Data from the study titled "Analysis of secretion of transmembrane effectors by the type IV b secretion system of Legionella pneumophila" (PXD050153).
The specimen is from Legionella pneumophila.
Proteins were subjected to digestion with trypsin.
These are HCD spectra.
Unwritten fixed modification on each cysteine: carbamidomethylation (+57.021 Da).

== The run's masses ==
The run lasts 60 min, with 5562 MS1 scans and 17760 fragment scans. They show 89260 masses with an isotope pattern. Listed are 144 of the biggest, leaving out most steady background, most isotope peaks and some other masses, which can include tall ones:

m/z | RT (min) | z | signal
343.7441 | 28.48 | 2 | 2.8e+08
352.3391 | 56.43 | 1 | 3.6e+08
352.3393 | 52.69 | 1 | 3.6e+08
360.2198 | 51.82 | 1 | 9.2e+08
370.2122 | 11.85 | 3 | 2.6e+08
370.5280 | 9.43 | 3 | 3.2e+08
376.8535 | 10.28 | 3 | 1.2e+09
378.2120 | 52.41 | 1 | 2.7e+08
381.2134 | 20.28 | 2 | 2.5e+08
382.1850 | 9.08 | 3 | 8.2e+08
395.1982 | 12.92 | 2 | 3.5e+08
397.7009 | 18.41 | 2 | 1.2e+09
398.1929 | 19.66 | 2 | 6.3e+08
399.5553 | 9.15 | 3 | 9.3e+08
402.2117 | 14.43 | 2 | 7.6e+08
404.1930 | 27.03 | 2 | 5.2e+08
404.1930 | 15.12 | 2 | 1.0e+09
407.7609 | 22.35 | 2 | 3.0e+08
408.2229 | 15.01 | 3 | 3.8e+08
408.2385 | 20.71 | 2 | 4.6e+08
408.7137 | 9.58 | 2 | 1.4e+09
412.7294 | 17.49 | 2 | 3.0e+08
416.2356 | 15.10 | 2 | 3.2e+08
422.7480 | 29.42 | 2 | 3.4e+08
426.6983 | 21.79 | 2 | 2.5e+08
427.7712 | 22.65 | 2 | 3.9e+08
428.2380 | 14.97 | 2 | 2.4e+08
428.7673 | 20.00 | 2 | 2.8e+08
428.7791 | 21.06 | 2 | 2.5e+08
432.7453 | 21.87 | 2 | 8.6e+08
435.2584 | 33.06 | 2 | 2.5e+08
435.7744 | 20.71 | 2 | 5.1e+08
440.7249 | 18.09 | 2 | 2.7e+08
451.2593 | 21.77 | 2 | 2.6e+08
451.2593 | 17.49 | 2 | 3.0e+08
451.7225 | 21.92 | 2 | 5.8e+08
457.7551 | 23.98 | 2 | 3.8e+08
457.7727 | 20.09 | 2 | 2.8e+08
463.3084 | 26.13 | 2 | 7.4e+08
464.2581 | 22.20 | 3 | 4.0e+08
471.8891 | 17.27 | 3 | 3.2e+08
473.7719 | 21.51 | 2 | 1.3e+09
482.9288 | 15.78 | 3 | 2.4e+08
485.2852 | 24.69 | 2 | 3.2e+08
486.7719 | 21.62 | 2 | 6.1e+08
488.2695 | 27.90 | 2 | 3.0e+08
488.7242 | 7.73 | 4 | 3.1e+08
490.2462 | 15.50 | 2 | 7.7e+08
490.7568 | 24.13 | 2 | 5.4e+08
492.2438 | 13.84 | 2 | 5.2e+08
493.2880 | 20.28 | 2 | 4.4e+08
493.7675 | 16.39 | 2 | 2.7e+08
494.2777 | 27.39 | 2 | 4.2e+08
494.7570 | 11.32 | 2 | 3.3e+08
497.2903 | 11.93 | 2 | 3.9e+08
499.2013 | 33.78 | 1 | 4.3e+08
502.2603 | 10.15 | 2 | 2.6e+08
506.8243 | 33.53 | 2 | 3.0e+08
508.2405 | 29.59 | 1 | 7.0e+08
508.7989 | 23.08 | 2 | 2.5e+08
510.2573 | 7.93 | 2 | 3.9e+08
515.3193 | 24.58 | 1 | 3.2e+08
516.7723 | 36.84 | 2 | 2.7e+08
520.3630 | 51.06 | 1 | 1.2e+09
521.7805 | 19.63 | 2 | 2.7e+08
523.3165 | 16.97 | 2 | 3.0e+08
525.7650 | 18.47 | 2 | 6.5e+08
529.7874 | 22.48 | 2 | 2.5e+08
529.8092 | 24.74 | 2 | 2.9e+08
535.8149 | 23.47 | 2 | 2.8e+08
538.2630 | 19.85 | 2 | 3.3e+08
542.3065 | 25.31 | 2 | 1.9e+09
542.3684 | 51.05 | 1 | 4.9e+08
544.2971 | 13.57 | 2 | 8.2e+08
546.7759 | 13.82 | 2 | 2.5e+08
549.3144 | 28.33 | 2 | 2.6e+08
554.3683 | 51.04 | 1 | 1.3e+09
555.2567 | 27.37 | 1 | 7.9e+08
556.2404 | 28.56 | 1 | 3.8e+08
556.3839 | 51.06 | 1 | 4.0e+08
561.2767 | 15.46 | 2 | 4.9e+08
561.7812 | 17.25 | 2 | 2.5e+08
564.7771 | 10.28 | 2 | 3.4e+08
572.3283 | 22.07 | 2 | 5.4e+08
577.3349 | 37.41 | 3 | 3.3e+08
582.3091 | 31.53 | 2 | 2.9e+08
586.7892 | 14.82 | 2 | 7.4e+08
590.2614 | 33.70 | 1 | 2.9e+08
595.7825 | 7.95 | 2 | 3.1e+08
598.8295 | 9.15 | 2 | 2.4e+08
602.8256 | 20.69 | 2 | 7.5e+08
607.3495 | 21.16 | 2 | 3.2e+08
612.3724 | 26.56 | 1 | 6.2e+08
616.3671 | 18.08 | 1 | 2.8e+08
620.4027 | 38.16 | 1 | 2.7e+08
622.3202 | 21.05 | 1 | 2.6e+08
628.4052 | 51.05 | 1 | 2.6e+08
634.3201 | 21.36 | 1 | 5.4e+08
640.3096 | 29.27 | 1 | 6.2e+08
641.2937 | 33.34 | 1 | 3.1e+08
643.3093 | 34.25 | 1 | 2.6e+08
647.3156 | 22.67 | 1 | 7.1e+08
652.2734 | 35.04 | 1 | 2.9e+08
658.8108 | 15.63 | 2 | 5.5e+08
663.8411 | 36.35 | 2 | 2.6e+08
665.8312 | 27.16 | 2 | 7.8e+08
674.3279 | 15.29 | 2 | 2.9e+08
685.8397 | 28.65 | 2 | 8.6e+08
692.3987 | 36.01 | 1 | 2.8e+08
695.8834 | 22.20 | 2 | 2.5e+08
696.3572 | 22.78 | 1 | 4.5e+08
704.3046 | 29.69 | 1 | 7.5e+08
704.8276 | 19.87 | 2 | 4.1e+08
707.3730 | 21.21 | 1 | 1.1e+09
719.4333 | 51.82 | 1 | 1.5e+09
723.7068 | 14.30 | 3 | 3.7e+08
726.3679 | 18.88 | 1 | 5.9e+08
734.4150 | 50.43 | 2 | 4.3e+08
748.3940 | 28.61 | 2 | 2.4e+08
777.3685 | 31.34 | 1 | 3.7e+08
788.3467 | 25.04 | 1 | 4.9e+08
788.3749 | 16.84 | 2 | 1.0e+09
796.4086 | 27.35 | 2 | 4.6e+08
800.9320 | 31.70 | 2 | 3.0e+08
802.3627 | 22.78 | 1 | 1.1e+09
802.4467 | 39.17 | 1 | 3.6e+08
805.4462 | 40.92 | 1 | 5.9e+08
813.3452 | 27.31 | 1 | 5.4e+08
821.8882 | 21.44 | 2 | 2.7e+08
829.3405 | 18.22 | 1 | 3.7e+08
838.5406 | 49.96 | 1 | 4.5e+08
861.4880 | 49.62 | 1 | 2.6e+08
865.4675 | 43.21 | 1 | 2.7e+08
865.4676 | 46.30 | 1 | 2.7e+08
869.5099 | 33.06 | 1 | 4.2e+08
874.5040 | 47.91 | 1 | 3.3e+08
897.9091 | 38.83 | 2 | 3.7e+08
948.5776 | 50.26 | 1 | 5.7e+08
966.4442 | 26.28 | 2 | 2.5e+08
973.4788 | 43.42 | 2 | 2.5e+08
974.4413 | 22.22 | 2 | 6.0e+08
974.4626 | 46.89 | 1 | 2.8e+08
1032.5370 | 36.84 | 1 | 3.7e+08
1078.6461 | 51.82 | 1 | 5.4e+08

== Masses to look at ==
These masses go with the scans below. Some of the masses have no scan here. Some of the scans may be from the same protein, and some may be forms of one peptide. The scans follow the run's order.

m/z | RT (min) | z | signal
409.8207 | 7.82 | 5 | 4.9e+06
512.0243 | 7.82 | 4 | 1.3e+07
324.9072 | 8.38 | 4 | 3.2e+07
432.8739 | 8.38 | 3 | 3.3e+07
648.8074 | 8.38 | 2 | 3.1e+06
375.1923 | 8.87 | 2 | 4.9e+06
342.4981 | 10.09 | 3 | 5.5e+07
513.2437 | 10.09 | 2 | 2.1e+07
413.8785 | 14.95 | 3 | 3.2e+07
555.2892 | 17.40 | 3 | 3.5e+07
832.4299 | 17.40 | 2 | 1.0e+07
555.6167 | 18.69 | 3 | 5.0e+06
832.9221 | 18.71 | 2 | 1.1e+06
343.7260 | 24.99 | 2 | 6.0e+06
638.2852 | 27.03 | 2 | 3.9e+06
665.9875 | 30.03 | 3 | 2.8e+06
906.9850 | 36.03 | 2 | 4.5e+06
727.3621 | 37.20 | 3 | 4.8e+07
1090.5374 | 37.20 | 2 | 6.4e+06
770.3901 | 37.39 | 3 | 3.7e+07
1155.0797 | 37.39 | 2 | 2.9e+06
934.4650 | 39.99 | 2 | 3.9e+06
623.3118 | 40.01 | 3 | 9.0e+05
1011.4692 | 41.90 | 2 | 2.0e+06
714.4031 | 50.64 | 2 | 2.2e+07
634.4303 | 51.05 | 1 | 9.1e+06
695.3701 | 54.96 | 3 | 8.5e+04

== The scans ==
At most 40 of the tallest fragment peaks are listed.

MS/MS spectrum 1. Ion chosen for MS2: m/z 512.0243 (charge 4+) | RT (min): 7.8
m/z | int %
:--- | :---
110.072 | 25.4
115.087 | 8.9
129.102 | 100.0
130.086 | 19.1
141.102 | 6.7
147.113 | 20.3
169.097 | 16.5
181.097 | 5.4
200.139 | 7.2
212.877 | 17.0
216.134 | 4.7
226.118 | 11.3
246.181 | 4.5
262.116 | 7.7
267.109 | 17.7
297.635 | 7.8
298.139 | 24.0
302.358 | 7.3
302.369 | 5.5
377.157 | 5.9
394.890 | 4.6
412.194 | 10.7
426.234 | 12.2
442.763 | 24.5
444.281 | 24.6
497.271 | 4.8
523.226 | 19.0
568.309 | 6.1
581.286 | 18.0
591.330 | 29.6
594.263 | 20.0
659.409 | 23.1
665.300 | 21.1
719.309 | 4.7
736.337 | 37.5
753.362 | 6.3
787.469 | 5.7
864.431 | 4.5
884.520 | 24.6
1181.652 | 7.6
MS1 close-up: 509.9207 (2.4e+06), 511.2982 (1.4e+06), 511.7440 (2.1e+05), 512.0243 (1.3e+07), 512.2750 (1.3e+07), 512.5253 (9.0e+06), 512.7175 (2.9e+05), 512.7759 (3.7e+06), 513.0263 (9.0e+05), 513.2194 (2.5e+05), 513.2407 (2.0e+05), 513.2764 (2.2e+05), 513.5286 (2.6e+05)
Rank 1: HEQQAAAKPAEPQSKPTVK (confident, 99%)
Source protein: UPF0422 protein lpg2959 (lpg2959, Q5ZRC3)
Peak assignments: {"Imm-H": 110.072, "y1-H2O": 129.102, "y1-NH3": 130.086, "internal-PA-CO": 141.102, "y1": 147.113, "internal-PA": 169.097, "internal-AK": 200.139, "internal-SK": 216.134, "internal-PQ": 226.118, "y2": 246.181, "b4++": 262.116, "b2": 267.109, "b5++": 297.635, "internal-PAE": 298.139, "b3-H2O": 377.157, "internal-KPAE": 426.234, "y8++": 442.763, "y4": 444.281, "b4": 523.226, "b11++": 581.286, "y11++": 591.330, "b5": 594.263, "y6": 659.409, "b6": 665.300, "b7-NH3": 719.309, "b7": 736.337, "y7": 787.469, "b8": 864.431, "y8": 884.520, "y11": 1181.652}

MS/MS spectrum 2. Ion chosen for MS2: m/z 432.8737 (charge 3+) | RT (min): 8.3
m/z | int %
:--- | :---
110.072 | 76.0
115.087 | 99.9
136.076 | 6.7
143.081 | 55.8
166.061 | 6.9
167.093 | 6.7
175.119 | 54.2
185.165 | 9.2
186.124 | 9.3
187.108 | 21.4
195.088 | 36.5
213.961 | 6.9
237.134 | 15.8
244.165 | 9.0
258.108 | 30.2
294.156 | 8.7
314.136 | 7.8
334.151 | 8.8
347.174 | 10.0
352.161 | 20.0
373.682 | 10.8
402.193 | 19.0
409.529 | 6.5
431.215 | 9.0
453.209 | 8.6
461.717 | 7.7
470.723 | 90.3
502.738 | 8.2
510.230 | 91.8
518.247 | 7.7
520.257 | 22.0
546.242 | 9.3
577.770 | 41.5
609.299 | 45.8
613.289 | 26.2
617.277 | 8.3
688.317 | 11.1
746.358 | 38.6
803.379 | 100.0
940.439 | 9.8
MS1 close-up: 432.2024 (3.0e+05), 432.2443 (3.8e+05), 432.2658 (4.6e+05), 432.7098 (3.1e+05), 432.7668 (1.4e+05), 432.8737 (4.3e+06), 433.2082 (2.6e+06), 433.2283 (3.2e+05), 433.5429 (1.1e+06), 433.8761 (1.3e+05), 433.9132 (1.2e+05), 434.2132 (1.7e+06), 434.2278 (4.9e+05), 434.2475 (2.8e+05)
Rank 1: AADVHGHVGYDR (confident, 99%)
Source protein: UPF0422 protein lpg2959 (lpg2959, Q5ZRC3) (or a close relative)
Peak assignments: {"Imm-H": 110.072, "a2": 115.087, "Imm-Y": 136.076, "b2": 143.081, "internal-HG-CO": 167.093, "y1": 175.119, "internal-HG": 195.088, "internal-VH": 237.134, "b3": 258.108, "internal-VHG": 294.156, "y9+++": 347.174, "internal-DVH": 352.161, "y6++": 373.682, "y7++": 402.193, "internal-VHGH": 431.215, "y3": 453.209, "y8-H2O++": 461.717, "y8++": 470.723, "y4": 510.230, "y9++": 520.257, "y10++": 577.770, "y5": 609.299, "y11++": 613.289, "b7": 688.317, "y6": 746.358, "y7": 803.379, "y8": 940.439}

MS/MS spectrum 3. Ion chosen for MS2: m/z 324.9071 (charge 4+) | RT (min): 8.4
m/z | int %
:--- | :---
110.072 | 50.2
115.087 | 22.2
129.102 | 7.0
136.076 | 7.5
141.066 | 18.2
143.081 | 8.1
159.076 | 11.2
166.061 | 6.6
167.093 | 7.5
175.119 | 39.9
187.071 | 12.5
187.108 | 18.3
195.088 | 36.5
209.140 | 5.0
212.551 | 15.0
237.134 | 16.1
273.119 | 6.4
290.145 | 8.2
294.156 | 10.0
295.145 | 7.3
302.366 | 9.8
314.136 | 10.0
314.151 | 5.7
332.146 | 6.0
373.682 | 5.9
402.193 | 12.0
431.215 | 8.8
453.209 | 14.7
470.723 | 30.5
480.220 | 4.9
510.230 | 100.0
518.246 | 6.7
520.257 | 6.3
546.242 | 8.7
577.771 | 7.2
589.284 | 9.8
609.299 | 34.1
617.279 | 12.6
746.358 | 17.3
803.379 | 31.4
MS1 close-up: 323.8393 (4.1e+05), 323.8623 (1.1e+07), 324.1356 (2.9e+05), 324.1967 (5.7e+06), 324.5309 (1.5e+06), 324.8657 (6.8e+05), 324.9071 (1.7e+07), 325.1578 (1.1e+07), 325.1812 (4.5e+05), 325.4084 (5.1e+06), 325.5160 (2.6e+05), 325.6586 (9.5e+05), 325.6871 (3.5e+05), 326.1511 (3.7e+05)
The same neutral mass as scan 2, in a different charge state and at about the same time. Recurring here: that scan's y5, y6, y6++, y7, y7++, y8++, y9++ and y10++.
Rank 1: AADVHGHVGYDR (confident, 99%)
Source protein: UPF0422 protein lpg2959 (lpg2959, Q5ZRC3) (or a close relative)
Peak assignments: {"Imm-H": 110.072, "a2": 115.087, "Imm-Y": 136.076, "b2": 143.081, "internal-AD-CO": 159.076, "internal-HG-CO": 167.093, "y1": 175.119, "internal-AD": 187.071, "internal-HG": 195.088, "internal-VH-CO": 209.140, "internal-VH": 237.134, "y2-NH3": 273.119, "y2": 290.145, "internal-VHG": 294.156, "y8+++": 314.151, "internal-HGH": 332.146, "y6++": 373.682, "y7++": 402.193, "internal-VHGH": 431.215, "y3": 453.209, "y8++": 470.723, "y4": 510.230, "y9++": 520.257, "y10++": 577.771, "y5": 609.299, "y6": 746.358, "y7": 803.379}

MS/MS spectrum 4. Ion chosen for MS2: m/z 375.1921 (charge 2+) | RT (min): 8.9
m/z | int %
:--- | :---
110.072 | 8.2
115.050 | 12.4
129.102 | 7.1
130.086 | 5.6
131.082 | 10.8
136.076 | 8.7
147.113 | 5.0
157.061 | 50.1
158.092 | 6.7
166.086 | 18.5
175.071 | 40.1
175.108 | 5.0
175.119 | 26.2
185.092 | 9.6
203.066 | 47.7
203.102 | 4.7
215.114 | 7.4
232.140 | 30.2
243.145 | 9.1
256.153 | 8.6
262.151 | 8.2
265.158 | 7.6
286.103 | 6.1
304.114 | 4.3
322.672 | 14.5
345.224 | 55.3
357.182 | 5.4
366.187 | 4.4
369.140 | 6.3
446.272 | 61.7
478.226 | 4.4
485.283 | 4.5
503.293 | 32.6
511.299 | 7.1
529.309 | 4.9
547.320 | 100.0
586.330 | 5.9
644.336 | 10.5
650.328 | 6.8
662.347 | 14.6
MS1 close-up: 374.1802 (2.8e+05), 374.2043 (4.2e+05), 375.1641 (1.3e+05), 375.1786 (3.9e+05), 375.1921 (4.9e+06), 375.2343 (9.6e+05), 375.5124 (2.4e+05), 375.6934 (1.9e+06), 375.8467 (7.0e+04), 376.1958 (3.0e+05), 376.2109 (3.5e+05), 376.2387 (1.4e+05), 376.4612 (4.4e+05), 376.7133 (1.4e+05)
Rank 1: SDTTLGR (confident, 99%)
Source protein: UPF0422 protein lpg2959 (lpg2959, Q5ZRC3) (or a close relative)
Peak assignments: {"y1-NH3": 158.092, "a2": 175.071, "internal-TT-CO": 175.108, "y1": 175.119, "internal-TT-H2O": 185.092, "b2": 203.066, "internal-TT": 203.102, "y2-NH3": 215.114, "y2": 232.140, "y5-H2O++": 265.158, "b3-H2O": 286.103, "b3": 304.114, "y6-H2O++": 322.672, "y3": 345.224, "prec-H2O++": 366.187, "y4": 446.272, "y5-H2O": 529.309, "y5": 547.320, "y6-H2O": 644.336, "y6": 662.347}

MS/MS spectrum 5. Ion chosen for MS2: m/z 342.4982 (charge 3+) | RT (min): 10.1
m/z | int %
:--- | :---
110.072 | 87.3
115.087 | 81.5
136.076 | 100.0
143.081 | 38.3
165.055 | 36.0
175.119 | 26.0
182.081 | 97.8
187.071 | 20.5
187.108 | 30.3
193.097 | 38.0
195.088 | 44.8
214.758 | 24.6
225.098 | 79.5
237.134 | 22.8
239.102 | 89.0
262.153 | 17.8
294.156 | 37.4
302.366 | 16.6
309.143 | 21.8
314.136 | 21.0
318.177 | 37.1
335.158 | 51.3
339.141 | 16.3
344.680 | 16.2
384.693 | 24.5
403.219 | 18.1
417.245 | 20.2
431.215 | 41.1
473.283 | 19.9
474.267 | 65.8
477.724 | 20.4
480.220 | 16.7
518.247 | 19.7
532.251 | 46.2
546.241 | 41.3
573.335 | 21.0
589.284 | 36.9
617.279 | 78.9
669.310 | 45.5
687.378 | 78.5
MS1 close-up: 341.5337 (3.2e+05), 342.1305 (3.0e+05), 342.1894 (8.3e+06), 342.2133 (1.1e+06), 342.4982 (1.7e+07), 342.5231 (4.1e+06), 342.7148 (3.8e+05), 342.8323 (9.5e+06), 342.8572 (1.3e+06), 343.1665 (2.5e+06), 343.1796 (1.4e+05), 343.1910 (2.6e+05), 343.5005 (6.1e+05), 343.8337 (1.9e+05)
Compared with scan 2, the neutral mass is about 271.13 Da lighter. Recurring here: that scan's b2. Shifted by that mass, divided by the ion's charge: scan 2's y3 to 182.081 (y1 here), y4 to 239.102 (y2 here), y7 to 532.251 (y5 here), y8 to 669.310 (y6 here), y8++ to 335.158 (y6++ here).
Rank 1: AADVHGHVGY (confident, 99%)
Source protein: UPF0422 protein lpg2959 (lpg2959, Q5ZRC3) (or a close relative)
Peak assignments: {"Imm-H": 110.072, "a2": 115.087, "Imm-Y": 136.076, "b2": 143.081, "y1": 182.081, "internal-AD": 187.071, "internal-HG": 195.088, "internal-VH": 237.134, "y2": 239.102, "internal-VHG": 294.156, "y6++": 335.158, "y7++": 384.693, "internal-VHGH": 431.215, "y9++": 477.724, "y5": 532.251, "y6": 669.310}

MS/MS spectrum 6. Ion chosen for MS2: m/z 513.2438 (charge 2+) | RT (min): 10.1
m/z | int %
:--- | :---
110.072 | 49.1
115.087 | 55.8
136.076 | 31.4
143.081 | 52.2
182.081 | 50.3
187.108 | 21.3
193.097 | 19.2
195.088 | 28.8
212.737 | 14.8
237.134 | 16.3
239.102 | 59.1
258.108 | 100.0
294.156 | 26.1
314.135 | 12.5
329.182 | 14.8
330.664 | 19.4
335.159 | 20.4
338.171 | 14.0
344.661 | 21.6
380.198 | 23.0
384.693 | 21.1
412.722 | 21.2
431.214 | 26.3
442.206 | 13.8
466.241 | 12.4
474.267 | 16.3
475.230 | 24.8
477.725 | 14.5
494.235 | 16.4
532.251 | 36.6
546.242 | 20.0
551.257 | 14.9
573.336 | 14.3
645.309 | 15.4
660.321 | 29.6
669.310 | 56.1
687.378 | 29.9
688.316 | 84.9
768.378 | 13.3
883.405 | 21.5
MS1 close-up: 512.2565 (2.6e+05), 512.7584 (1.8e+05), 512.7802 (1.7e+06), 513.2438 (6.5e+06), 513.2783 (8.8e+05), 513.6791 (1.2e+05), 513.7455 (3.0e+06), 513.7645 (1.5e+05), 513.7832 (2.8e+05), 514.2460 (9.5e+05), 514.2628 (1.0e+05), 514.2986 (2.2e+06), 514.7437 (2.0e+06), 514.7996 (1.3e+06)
Same neutral mass as scan 5, at another charge and at about the same time. Shared peaks include that scan's b2, y1, y2, y5, y6, y6++, y7++ and y9++.
Rank 1: AADVHGHVGY (confident, 99%)
Source protein: UPF0422 protein lpg2959 (lpg2959, Q5ZRC3) (or a close relative)
Peak assignments: {"Imm-H": 110.072, "a2": 115.087, "Imm-Y": 136.076, "b2": 143.081, "y1": 182.081, "internal-HG": 195.088, "internal-VH": 237.134, "y2": 239.102, "b3": 258.108, "internal-VHG": 294.156, "y6++": 335.159, "y3": 338.171, "b7++": 344.661, "y7++": 384.693, "internal-VHGH": 431.214, "y8++": 442.206, "a5": 466.241, "y4": 475.230, "y9++": 477.725, "b5": 494.235, "y5": 532.251, "b6": 551.257, "a7": 660.321, "y6": 669.310, "b7": 688.316, "y7": 768.378, "y8": 883.405}

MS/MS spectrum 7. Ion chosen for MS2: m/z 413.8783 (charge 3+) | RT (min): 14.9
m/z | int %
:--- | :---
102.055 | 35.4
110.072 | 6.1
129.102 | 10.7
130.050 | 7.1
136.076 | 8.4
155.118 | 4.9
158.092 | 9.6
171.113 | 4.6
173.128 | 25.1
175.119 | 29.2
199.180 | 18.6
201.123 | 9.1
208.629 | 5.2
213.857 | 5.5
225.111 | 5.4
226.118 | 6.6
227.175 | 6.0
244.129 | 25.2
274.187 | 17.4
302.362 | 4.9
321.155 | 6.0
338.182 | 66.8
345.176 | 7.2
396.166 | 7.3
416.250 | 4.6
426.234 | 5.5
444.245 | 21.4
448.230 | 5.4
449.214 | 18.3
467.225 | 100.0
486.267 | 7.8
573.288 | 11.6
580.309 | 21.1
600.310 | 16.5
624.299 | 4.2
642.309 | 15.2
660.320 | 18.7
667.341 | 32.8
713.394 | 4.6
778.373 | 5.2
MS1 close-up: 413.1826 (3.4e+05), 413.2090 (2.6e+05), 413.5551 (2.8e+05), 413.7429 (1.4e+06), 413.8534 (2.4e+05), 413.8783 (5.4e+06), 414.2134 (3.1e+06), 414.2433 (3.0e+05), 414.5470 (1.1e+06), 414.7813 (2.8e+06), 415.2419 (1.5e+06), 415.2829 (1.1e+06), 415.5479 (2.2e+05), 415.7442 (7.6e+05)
Rank 1: KDTVESIEYR (possible, 50%); else KDTVESLEYR (possible, 50%)
Mass alone cannot separate the I and L versions.
Source protein: UPF0422 protein lpg2959 (lpg2959, Q5ZRC3) (or a close relative)
Peak assignments for the leading candidate: {"Imm-E": 102.055, "Imm-Y": 136.076, "y1-NH3": 158.092, "internal-TV-CO": 173.128, "y1": 175.119, "internal-TV": 201.123, "y3-H2O++": 225.111, "b2-H2O": 226.118, "b2": 244.129, "y2-NH3": 321.155, "y2": 338.182, "b3": 345.176, "a4": 416.250, "b4-H2O": 426.234, "b4": 444.245, "y7++": 448.230, "y3-H2O": 449.214, "y3": 467.225, "b5": 573.288, "y4": 580.309, "b6-H2O": 642.309, "b6": 660.320, "y5": 667.341, "y6-H2O": 778.373}

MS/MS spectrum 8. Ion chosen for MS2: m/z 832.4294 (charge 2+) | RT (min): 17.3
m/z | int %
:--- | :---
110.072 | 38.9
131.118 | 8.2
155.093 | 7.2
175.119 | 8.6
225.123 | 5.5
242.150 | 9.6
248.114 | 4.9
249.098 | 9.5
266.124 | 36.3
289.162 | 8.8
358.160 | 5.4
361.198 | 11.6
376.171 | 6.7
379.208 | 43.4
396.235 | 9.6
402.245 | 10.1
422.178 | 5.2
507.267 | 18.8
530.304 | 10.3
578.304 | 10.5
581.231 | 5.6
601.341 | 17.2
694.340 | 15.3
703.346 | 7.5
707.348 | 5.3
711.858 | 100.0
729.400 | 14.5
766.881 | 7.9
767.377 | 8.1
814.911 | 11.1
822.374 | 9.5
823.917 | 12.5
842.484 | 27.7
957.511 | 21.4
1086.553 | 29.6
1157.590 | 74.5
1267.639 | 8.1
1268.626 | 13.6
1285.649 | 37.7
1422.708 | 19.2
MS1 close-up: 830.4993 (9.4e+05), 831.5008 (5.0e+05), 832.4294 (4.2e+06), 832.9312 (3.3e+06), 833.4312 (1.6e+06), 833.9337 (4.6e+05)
Rank 1: LQHQAEDLQAQLNR (confident, 99%)
Source protein: UPF0422 protein lpg2959 (lpg2959, Q5ZRC3) (or a close relative)
Peak assignments: {"Imm-H": 110.072, "y1": 175.119, "b2-NH3": 225.123, "b2": 242.150, "internal-QH": 266.124, "y2": 289.162, "internal-EDL": 358.160, "b3-H2O": 361.198, "b3": 379.208, "y3": 402.245, "b4": 507.267, "y4": 530.304, "b5": 578.304, "y5": 601.341, "y12-NH3++": 703.346, "b6": 707.348, "y12++": 711.858, "y6": 729.400, "y13-H2O++": 766.881, "y13-NH3++": 767.377, "b7": 822.374, "prec-NH3++": 823.917, "y7": 842.484, "y8": 957.511, "y9": 1086.553, "y10": 1157.590, "y11-H2O": 1267.639, "y11-NH3": 1268.626, "y11": 1285.649, "y12": 1422.708}

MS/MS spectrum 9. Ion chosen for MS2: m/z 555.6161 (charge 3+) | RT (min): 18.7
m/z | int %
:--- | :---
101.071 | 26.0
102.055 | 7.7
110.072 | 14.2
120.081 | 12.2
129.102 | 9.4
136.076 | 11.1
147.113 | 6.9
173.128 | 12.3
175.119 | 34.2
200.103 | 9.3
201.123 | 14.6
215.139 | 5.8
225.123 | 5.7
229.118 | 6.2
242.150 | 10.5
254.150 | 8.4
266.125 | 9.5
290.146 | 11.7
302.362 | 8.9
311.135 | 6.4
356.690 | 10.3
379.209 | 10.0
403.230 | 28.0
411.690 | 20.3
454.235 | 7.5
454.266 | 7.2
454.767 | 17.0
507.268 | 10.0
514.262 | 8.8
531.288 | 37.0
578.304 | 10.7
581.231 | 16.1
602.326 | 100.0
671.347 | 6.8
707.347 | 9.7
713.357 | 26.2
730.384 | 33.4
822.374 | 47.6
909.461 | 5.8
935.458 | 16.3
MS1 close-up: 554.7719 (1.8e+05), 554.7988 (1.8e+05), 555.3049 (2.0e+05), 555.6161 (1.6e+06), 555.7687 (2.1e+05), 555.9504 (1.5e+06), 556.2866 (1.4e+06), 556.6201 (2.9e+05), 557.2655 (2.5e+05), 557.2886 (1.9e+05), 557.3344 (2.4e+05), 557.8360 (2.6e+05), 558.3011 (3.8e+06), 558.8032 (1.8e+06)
Compared with scan 8, this peptide measures about 0.98 Da heavier. Recurring here: scan 8's b2, b3, b4, b5, b6, b7 and y1. Moved by the same mass: that scan's y2 to 290.146, y3 to 403.230, y4 to 531.288, y5 to 602.326, y6 to 730.384.
Rank 1: LQHQAEDLQAQLN[+0.9840]R (confident, 99%)
Source protein: UPF0422 protein lpg2959 (lpg2959, Q5ZRC3) (or a close relative)
Peak assignments: {"Imm-Q": 101.071, "Imm-E": 102.055, "Imm-H": 110.072, "y1": 175.119, "internal-QA": 200.103, "internal-DL-CO": 201.123, "b2-NH3": 225.123, "internal-DL": 229.118, "b2": 242.150, "internal-QH": 266.125, "y2": 290.146, "b3": 379.209, "y3": 403.230, "b7++": 411.690, "b4": 507.268, "y4-NH3": 514.262, "y4": 531.288, "b5": 578.304, "y5": 602.326, "b6": 707.347, "y6-NH3": 713.357, "y6": 730.384, "b7": 822.374, "b8": 935.458}

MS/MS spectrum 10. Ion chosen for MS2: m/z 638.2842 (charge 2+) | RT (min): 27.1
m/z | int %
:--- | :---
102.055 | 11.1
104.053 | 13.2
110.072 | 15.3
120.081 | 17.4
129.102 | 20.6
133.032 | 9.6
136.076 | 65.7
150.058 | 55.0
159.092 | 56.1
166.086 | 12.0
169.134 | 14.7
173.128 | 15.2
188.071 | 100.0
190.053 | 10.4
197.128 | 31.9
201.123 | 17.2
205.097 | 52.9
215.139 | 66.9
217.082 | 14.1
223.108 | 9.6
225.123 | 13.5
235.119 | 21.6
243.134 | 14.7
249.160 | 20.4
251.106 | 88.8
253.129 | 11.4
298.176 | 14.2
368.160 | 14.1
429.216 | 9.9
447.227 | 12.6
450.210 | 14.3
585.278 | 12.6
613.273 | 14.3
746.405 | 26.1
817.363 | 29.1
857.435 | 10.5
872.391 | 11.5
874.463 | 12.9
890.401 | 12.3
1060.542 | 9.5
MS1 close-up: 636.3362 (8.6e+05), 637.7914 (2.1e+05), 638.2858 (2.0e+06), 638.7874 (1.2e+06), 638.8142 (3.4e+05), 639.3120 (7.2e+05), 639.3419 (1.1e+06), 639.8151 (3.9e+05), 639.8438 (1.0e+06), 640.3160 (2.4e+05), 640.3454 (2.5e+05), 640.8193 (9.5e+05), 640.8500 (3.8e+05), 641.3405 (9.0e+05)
Rank 1: YSSAM[+15.9949]VSSPVTM (likely, 75%); else anything else (unlikely, 25%)
Source protein: UPF0422 protein lpg2959 (lpg2959, Q5ZRC3), if the peptide is right
Peak assignments: {"Imm-M": 104.053, "Imm-Y": 136.076, "y1": 150.058, "a2": 223.108, "b2": 251.106, "internal-PVT": 298.176, "y4-H2O": 429.216, "y4": 447.227}

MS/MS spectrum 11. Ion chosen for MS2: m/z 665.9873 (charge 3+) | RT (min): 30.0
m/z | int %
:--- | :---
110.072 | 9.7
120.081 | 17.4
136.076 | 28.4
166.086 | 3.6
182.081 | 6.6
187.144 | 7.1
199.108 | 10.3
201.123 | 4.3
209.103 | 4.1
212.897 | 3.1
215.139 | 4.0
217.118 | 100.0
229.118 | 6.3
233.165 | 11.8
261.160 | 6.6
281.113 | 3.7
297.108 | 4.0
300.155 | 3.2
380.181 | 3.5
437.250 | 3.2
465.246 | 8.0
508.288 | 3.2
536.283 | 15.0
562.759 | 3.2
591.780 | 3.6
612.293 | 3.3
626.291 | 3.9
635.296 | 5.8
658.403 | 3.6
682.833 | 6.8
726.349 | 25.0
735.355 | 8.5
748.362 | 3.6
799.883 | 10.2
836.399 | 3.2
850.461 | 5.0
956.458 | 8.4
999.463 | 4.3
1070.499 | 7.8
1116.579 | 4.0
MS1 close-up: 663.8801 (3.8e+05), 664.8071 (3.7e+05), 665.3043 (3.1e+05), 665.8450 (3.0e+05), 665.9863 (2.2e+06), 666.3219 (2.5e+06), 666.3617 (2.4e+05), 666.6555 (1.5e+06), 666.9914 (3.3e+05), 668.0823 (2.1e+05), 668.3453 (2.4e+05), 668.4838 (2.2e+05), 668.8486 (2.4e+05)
Rank 1: VEVHAPDAHPESISFYPT (confident, 99%)
Source protein: UPF0422 protein lpg2959 (lpg2959, Q5ZRC3) (or a close relative)
Peak assignments: {"Imm-H": 110.072, "Imm-F": 120.081, "Imm-Y": 136.076, "y2-H2O": 199.108, "a2": 201.123, "internal-HA": 209.103, "y2": 217.118, "b2": 229.118, "y3": 380.181, "a4": 437.250, "b4": 465.246, "a5": 508.288, "b5": 536.283, "b11++": 591.780, "b12-H2O++": 626.291, "b12++": 635.296, "b13-H2O++": 682.833, "b14-H2O++": 726.349, "b14++": 735.355, "b7": 748.362, "b15-H2O++": 799.883, "b9": 956.458}

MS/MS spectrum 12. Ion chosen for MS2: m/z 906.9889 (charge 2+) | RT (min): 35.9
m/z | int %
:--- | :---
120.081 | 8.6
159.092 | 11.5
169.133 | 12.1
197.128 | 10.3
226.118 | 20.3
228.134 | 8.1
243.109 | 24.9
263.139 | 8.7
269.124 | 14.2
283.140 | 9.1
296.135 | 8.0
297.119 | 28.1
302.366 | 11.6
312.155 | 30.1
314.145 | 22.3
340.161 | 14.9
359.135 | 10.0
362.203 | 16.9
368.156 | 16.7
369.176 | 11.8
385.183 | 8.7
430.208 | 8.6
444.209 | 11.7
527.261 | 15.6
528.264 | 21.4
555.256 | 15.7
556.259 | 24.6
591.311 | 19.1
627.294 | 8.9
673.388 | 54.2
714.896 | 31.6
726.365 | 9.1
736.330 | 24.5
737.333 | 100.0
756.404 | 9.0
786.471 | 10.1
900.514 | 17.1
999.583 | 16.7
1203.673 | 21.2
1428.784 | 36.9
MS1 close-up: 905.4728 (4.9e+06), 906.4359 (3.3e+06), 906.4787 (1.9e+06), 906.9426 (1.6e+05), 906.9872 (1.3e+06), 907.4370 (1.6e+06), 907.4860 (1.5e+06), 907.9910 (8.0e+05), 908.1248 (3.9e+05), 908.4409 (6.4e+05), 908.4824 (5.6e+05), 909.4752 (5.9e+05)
Rank 1: ANGAAPQGFVNLPTLGTGK (confident, 98%)
Source protein: UPF0422 protein lpg2959 (lpg2959, Q5ZRC3)
Peak assignments: {"Imm-F": 120.081, "internal-PQ": 226.118, "internal-NL": 228.134, "b3": 243.109, "internal-PQG": 283.140, "b4-H2O": 296.135, "b4-NH3": 297.119, "b4": 314.145, "y4": 362.203, "b5-NH3": 368.156, "b5": 385.183, "internal-PQGF": 430.208, "y7": 673.388, "y14++": 714.896, "y8": 786.471, "y9": 900.514, "y10": 999.583, "y12": 1203.673, "y14": 1428.784}

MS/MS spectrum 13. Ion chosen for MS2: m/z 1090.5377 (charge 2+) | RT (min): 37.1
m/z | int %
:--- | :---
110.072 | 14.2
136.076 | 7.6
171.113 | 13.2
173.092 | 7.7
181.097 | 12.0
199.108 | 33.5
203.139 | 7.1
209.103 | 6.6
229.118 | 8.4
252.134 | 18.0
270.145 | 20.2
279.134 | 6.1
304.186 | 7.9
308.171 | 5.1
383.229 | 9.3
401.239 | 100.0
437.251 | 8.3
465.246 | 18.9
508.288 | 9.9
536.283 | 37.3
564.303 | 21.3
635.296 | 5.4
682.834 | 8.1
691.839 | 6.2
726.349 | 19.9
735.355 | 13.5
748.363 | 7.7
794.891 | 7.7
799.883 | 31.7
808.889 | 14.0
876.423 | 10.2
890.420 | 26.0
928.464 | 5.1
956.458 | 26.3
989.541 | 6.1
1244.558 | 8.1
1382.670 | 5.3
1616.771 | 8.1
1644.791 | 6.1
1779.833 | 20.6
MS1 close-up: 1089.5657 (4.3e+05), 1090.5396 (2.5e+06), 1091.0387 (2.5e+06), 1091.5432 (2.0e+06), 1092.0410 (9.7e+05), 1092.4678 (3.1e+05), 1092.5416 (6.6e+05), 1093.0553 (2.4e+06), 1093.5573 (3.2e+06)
Compared with scan 11, this peptide measures about 184.12 Da heavier. The peaks in common include scan 11's b2, b4, b5, b7, b9, b12++ and b14++. Shifted by that mass: scan 11's y2 to 401.239 (y4 here), y3 to 564.303 (y5 here).
Rank 1: VEVHAPDAHPESISFYPTAL (confident, 99%)
Source protein: UPF0422 protein lpg2959 (lpg2959, Q5ZRC3) (or a close relative)
Peak assignments: {"Imm-H": 110.072, "Imm-Y": 136.076, "internal-PT-CO": 171.113, "internal-TA": 173.092, "internal-PT-H2O": 181.097, "internal-PT": 199.108, "y2": 203.139, "internal-HA": 209.103, "b2": 229.118, "internal-PTA-H2O": 252.134, "internal-PTA": 270.145, "y3": 304.186, "internal-VHA": 308.171, "y4-H2O": 383.229, "y4": 401.239, "a4": 437.251, "b4": 465.246, "a5": 508.288, "b5": 536.283, "y5": 564.303, "b12++": 635.296, "b13-H2O++": 682.834, "b13++": 691.839, "b14-H2O++": 726.349, "b14++": 735.355, "b7": 748.363, "b15-H2O++": 799.883, "b15++": 808.889, "b16++": 890.420, "a9": 928.464, "b9": 956.458, "b13": 1382.670, "b15": 1616.771, "y15": 1644.791, "b16": 1779.833}

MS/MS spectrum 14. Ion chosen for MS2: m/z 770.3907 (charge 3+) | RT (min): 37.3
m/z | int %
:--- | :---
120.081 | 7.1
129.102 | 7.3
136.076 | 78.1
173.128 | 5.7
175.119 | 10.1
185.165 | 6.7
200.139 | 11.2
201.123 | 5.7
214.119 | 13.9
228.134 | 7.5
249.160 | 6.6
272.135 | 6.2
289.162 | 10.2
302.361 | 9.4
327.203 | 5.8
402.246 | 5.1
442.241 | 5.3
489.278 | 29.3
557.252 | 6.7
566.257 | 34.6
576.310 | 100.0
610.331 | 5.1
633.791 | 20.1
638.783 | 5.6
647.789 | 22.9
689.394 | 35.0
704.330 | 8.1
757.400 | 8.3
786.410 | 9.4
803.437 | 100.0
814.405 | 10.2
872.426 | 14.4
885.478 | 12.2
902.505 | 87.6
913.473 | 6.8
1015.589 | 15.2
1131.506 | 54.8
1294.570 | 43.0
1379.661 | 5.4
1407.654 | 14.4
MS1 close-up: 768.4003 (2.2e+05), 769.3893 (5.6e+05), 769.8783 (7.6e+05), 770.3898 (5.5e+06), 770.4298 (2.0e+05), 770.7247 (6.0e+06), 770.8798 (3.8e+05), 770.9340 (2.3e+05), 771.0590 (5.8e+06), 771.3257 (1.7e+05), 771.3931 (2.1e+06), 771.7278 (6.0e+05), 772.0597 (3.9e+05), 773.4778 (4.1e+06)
Rank 1: LGDRPAFDGSDYIVNISSINR (confident, 99%)
Source protein: UPF0422 protein lpg2959 (lpg2959, Q5ZRC3) (or a close relative)
Peak assignments: {"Imm-F": 120.081, "Imm-Y": 136.076, "internal-IS-CO": 173.128, "y1": 175.119, "internal-NI-CO": 200.139, "internal-IS": 201.123, "internal-VN": 214.119, "internal-NI": 228.134, "y2-NH3": 272.135, "y2": 289.162, "internal-IVN": 327.203, "y3": 402.246, "b4": 442.241, "y4": 489.278, "b11-H2O++": 557.252, "b11++": 566.257, "y5": 576.310, "b6": 610.331, "b12-H2O++": 638.783, "b12++": 647.789, "y6": 689.394, "b13++": 704.330, "b7": 757.400, "y7-NH3": 786.410, "y7": 803.437, "b8": 872.426, "y8-NH3": 885.478, "y8": 902.505, "y9": 1015.589, "b11": 1131.506, "b12": 1294.570, "a13": 1379.661, "b13": 1407.654}

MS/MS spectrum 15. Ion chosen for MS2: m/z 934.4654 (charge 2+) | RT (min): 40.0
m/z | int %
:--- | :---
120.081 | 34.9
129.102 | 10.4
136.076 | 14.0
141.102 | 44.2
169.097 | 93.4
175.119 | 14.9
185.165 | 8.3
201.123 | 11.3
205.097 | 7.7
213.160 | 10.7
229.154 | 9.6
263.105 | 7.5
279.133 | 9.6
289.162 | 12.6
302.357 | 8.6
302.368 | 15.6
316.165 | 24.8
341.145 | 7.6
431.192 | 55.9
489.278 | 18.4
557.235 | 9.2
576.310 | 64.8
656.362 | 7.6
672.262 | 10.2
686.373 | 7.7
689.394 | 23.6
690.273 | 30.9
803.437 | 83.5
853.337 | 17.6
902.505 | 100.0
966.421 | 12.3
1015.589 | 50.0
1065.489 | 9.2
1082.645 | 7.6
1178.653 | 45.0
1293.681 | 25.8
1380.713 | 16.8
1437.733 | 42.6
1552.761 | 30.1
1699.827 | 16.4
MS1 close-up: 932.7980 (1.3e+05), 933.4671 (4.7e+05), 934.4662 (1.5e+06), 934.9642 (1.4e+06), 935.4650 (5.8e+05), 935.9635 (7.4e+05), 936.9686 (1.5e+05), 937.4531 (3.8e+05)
Relative to scan 14, this peptide measures about 441.23 Da lighter. Shared peaks include scan 14's y1, y2, y4, y5, y6, y7, y8 and y9. Moved by the same mass: scan 14's b6 to 169.097 (b2 here), b7 to 316.165 (b3 here), b8 to 431.192 (b4 here), b11 to 690.273 (b7 here), b12 to 853.337 (b8 here).
Rank 1: PAFDGSDYIVNISSINR (confident, 99%)
Source protein: UPF0422 protein lpg2959 (lpg2959, Q5ZRC3) (or a close relative)
Peak assignments: {"Imm-F": 120.081, "Imm-Y": 136.076, "a2": 141.102, "b2": 169.097, "y1": 175.119, "internal-IV-CO": 185.165, "internal-IS": 201.123, "internal-IV": 213.160, "internal-FD": 263.105, "y2": 289.162, "b3": 316.165, "b4": 431.192, "y4": 489.278, "b6-H2O": 557.235, "y5": 576.310, "b7-H2O": 672.262, "y6": 689.394, "b7": 690.273, "y7": 803.437, "b8": 853.337, "y8": 902.505, "b9": 966.421, "y9": 1015.589, "b10": 1065.489, "y10": 1178.653, "y11": 1293.681, "y12": 1380.713, "y13": 1437.733, "y14": 1552.761, "y15": 1699.827}

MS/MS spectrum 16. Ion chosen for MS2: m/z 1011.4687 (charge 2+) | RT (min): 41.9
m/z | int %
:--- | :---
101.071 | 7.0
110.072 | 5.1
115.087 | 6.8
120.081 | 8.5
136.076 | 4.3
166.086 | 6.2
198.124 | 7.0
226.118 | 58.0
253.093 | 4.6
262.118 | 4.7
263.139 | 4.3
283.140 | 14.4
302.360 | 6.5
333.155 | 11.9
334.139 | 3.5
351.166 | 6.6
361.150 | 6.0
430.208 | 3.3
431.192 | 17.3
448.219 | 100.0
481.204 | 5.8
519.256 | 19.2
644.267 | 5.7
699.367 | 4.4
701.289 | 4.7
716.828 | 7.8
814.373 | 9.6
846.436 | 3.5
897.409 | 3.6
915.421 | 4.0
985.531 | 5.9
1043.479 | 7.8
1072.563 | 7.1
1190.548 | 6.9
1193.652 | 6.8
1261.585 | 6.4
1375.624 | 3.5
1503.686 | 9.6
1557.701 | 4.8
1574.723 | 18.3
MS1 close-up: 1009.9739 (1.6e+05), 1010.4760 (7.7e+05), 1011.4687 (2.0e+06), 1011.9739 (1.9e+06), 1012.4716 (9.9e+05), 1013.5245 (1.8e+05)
Rank 1: HDIDYGLTQFANGAAPQGF (confident, 99%)
Source protein: UPF0422 protein lpg2959 (lpg2959, Q5ZRC3)
Peak assignments: {"Imm-Q": 101.071, "Imm-H": 110.072, "Imm-F": 120.081, "Imm-Y": 136.076, "y1": 166.086, "internal-PQ-CO": 198.124, "internal-PQ": 226.118, "b2": 253.093, "internal-PQG": 283.140, "y3-H2O": 333.155, "y3-NH3": 334.139, "y3": 351.166, "y4-H2O": 430.208, "y4-NH3": 431.192, "y4": 448.219, "b4": 481.204, "y5": 519.256, "b5": 644.267, "b6": 701.289, "b13++": 716.828, "b7": 814.373, "b8-H2O": 897.409, "b8": 915.421, "b9": 1043.479, "b10": 1190.548, "b11": 1261.585, "b12": 1375.624, "b14": 1503.686, "b15-NH3": 1557.701, "b15": 1574.723}

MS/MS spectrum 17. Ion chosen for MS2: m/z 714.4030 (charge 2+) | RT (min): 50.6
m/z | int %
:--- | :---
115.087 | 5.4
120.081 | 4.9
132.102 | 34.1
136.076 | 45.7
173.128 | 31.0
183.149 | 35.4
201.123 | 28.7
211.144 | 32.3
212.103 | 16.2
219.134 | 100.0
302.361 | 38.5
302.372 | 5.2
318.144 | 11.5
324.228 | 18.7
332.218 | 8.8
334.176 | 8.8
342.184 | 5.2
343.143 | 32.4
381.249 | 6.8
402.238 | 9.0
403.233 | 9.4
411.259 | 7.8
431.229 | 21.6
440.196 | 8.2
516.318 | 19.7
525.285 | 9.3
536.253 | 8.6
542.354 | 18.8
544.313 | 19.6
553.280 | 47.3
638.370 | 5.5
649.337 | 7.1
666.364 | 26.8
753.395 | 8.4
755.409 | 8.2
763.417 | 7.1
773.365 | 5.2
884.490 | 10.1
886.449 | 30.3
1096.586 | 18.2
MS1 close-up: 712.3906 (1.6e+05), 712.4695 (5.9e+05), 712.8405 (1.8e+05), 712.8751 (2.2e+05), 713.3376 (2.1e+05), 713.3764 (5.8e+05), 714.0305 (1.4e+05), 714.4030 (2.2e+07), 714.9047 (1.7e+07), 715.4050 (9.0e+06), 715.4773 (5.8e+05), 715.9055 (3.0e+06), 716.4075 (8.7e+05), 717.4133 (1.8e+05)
Rank 1: IGYPIPNMPIISL (confident, 99%)
Source protein: UPF0422 protein lpg2959 (lpg2959, Q5ZRC3) (or a close relative)
Peak assignments: {"y1": 132.102, "Imm-Y": 136.076, "internal-PI-CO": 183.149, "y2-H2O": 201.123, "internal-PI": 211.144, "internal-PN": 212.103, "y2": 219.134, "internal-GYP": 318.144, "internal-PII": 324.228, "y3": 332.218, "b3": 334.176, "internal-MPI": 342.184, "internal-PNM": 343.143, "a4": 403.233, "internal-PIIS": 411.259, "b4": 431.229, "internal-PNMP": 440.196, "a5": 516.318, "y5": 542.354, "b5": 544.313, "internal-PIPNM": 553.280, "internal-PNMPII": 666.364, "b7": 755.409, "y8": 884.490, "b8": 886.449, "b10": 1096.586}

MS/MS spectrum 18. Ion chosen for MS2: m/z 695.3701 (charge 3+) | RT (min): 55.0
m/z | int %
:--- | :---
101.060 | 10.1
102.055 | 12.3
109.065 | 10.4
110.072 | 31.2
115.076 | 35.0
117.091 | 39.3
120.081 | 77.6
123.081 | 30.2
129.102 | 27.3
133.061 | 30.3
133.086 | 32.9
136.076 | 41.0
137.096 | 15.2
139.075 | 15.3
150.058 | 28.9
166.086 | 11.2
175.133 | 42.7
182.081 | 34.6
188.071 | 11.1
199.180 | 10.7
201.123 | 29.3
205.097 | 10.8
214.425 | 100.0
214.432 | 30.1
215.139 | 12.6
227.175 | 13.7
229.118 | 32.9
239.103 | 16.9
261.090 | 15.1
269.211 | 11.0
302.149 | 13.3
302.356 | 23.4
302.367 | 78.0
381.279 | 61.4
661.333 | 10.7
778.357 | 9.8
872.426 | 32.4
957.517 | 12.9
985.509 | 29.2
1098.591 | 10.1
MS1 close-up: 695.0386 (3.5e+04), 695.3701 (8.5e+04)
Rank 1: no peptide assigned

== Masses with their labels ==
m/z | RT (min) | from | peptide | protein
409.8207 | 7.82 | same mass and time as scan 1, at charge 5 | HEQQAAAKPAEPQSKPTVK | lpg2959
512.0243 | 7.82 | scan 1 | HEQQAAAKPAEPQSKPTVK | lpg2959
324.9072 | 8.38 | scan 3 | AADVHGHVGYDR | lpg2959 (or a close relative)
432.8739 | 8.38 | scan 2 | AADVHGHVGYDR | lpg2959 (or a close relative)
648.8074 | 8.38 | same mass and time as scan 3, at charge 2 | AADVHGHVGYDR | lpg2959 (or a close relative)
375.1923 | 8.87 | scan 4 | SDTTLGR | lpg2959 (or a close relative)
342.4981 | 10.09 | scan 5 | AADVHGHVGY | lpg2959 (or a close relative)
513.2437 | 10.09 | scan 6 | AADVHGHVGY | lpg2959 (or a close relative)
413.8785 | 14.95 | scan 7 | KDTVESIEYR (I or L uncertain) | lpg2959 (or a close relative)
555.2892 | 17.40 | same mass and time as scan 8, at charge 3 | LQHQAEDLQAQLNR | lpg2959 (or a close relative)
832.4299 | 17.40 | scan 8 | LQHQAEDLQAQLNR | lpg2959 (or a close relative)
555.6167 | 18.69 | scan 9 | LQHQAEDLQAQLN[+0.9840]R | lpg2959 (or a close relative)
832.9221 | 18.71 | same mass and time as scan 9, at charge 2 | LQHQAEDLQAQLN[+0.9840]R | lpg2959 (or a close relative)
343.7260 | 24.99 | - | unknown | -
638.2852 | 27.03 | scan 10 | YSSAM[+15.9949]VSSPVTM (uncertain) | lpg2959, if the peptide is right
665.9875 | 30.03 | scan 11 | VEVHAPDAHPESISFYPT | lpg2959 (or a close relative)
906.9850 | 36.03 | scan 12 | ANGAAPQGFVNLPTLGTGK | lpg2959
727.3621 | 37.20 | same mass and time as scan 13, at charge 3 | VEVHAPDAHPESISFYPTAL | lpg2959 (or a close relative)
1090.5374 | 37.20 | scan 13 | VEVHAPDAHPESISFYPTAL | lpg2959 (or a close relative)
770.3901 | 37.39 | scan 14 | LGDRPAFDGSDYIVNISSINR | lpg2959 (or a close relative)
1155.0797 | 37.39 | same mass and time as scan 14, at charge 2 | LGDRPAFDGSDYIVNISSINR | lpg2959 (or a close relative)
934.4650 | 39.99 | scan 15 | PAFDGSDYIVNISSINR | lpg2959 (or a close relative)
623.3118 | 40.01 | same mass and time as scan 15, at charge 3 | PAFDGSDYIVNISSINR | lpg2959 (or a close relative)
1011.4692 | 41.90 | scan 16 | HDIDYGLTQFANGAAPQGF | lpg2959
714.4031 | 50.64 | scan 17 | IGYPIPNMPIISL | lpg2959 (or a close relative)
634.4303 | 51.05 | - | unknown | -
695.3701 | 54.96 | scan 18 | unknown | -

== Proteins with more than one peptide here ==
- Scans 1, 2, 3, 4, 5, 6, 7, 8, 9, 11, 12, 13, 14, 15, 16 and 17: 13 peptides of UPF0422 protein lpg2959 (lpg2959, Q5ZRC3). These scans cover residues 32-45, 60-78, 92-111, 132-152, 170-182, 319-325, 390-401 and 479-517 of its 530 residues. 10 of the peptides could also come from a close relative. Scan 10 may belong here too.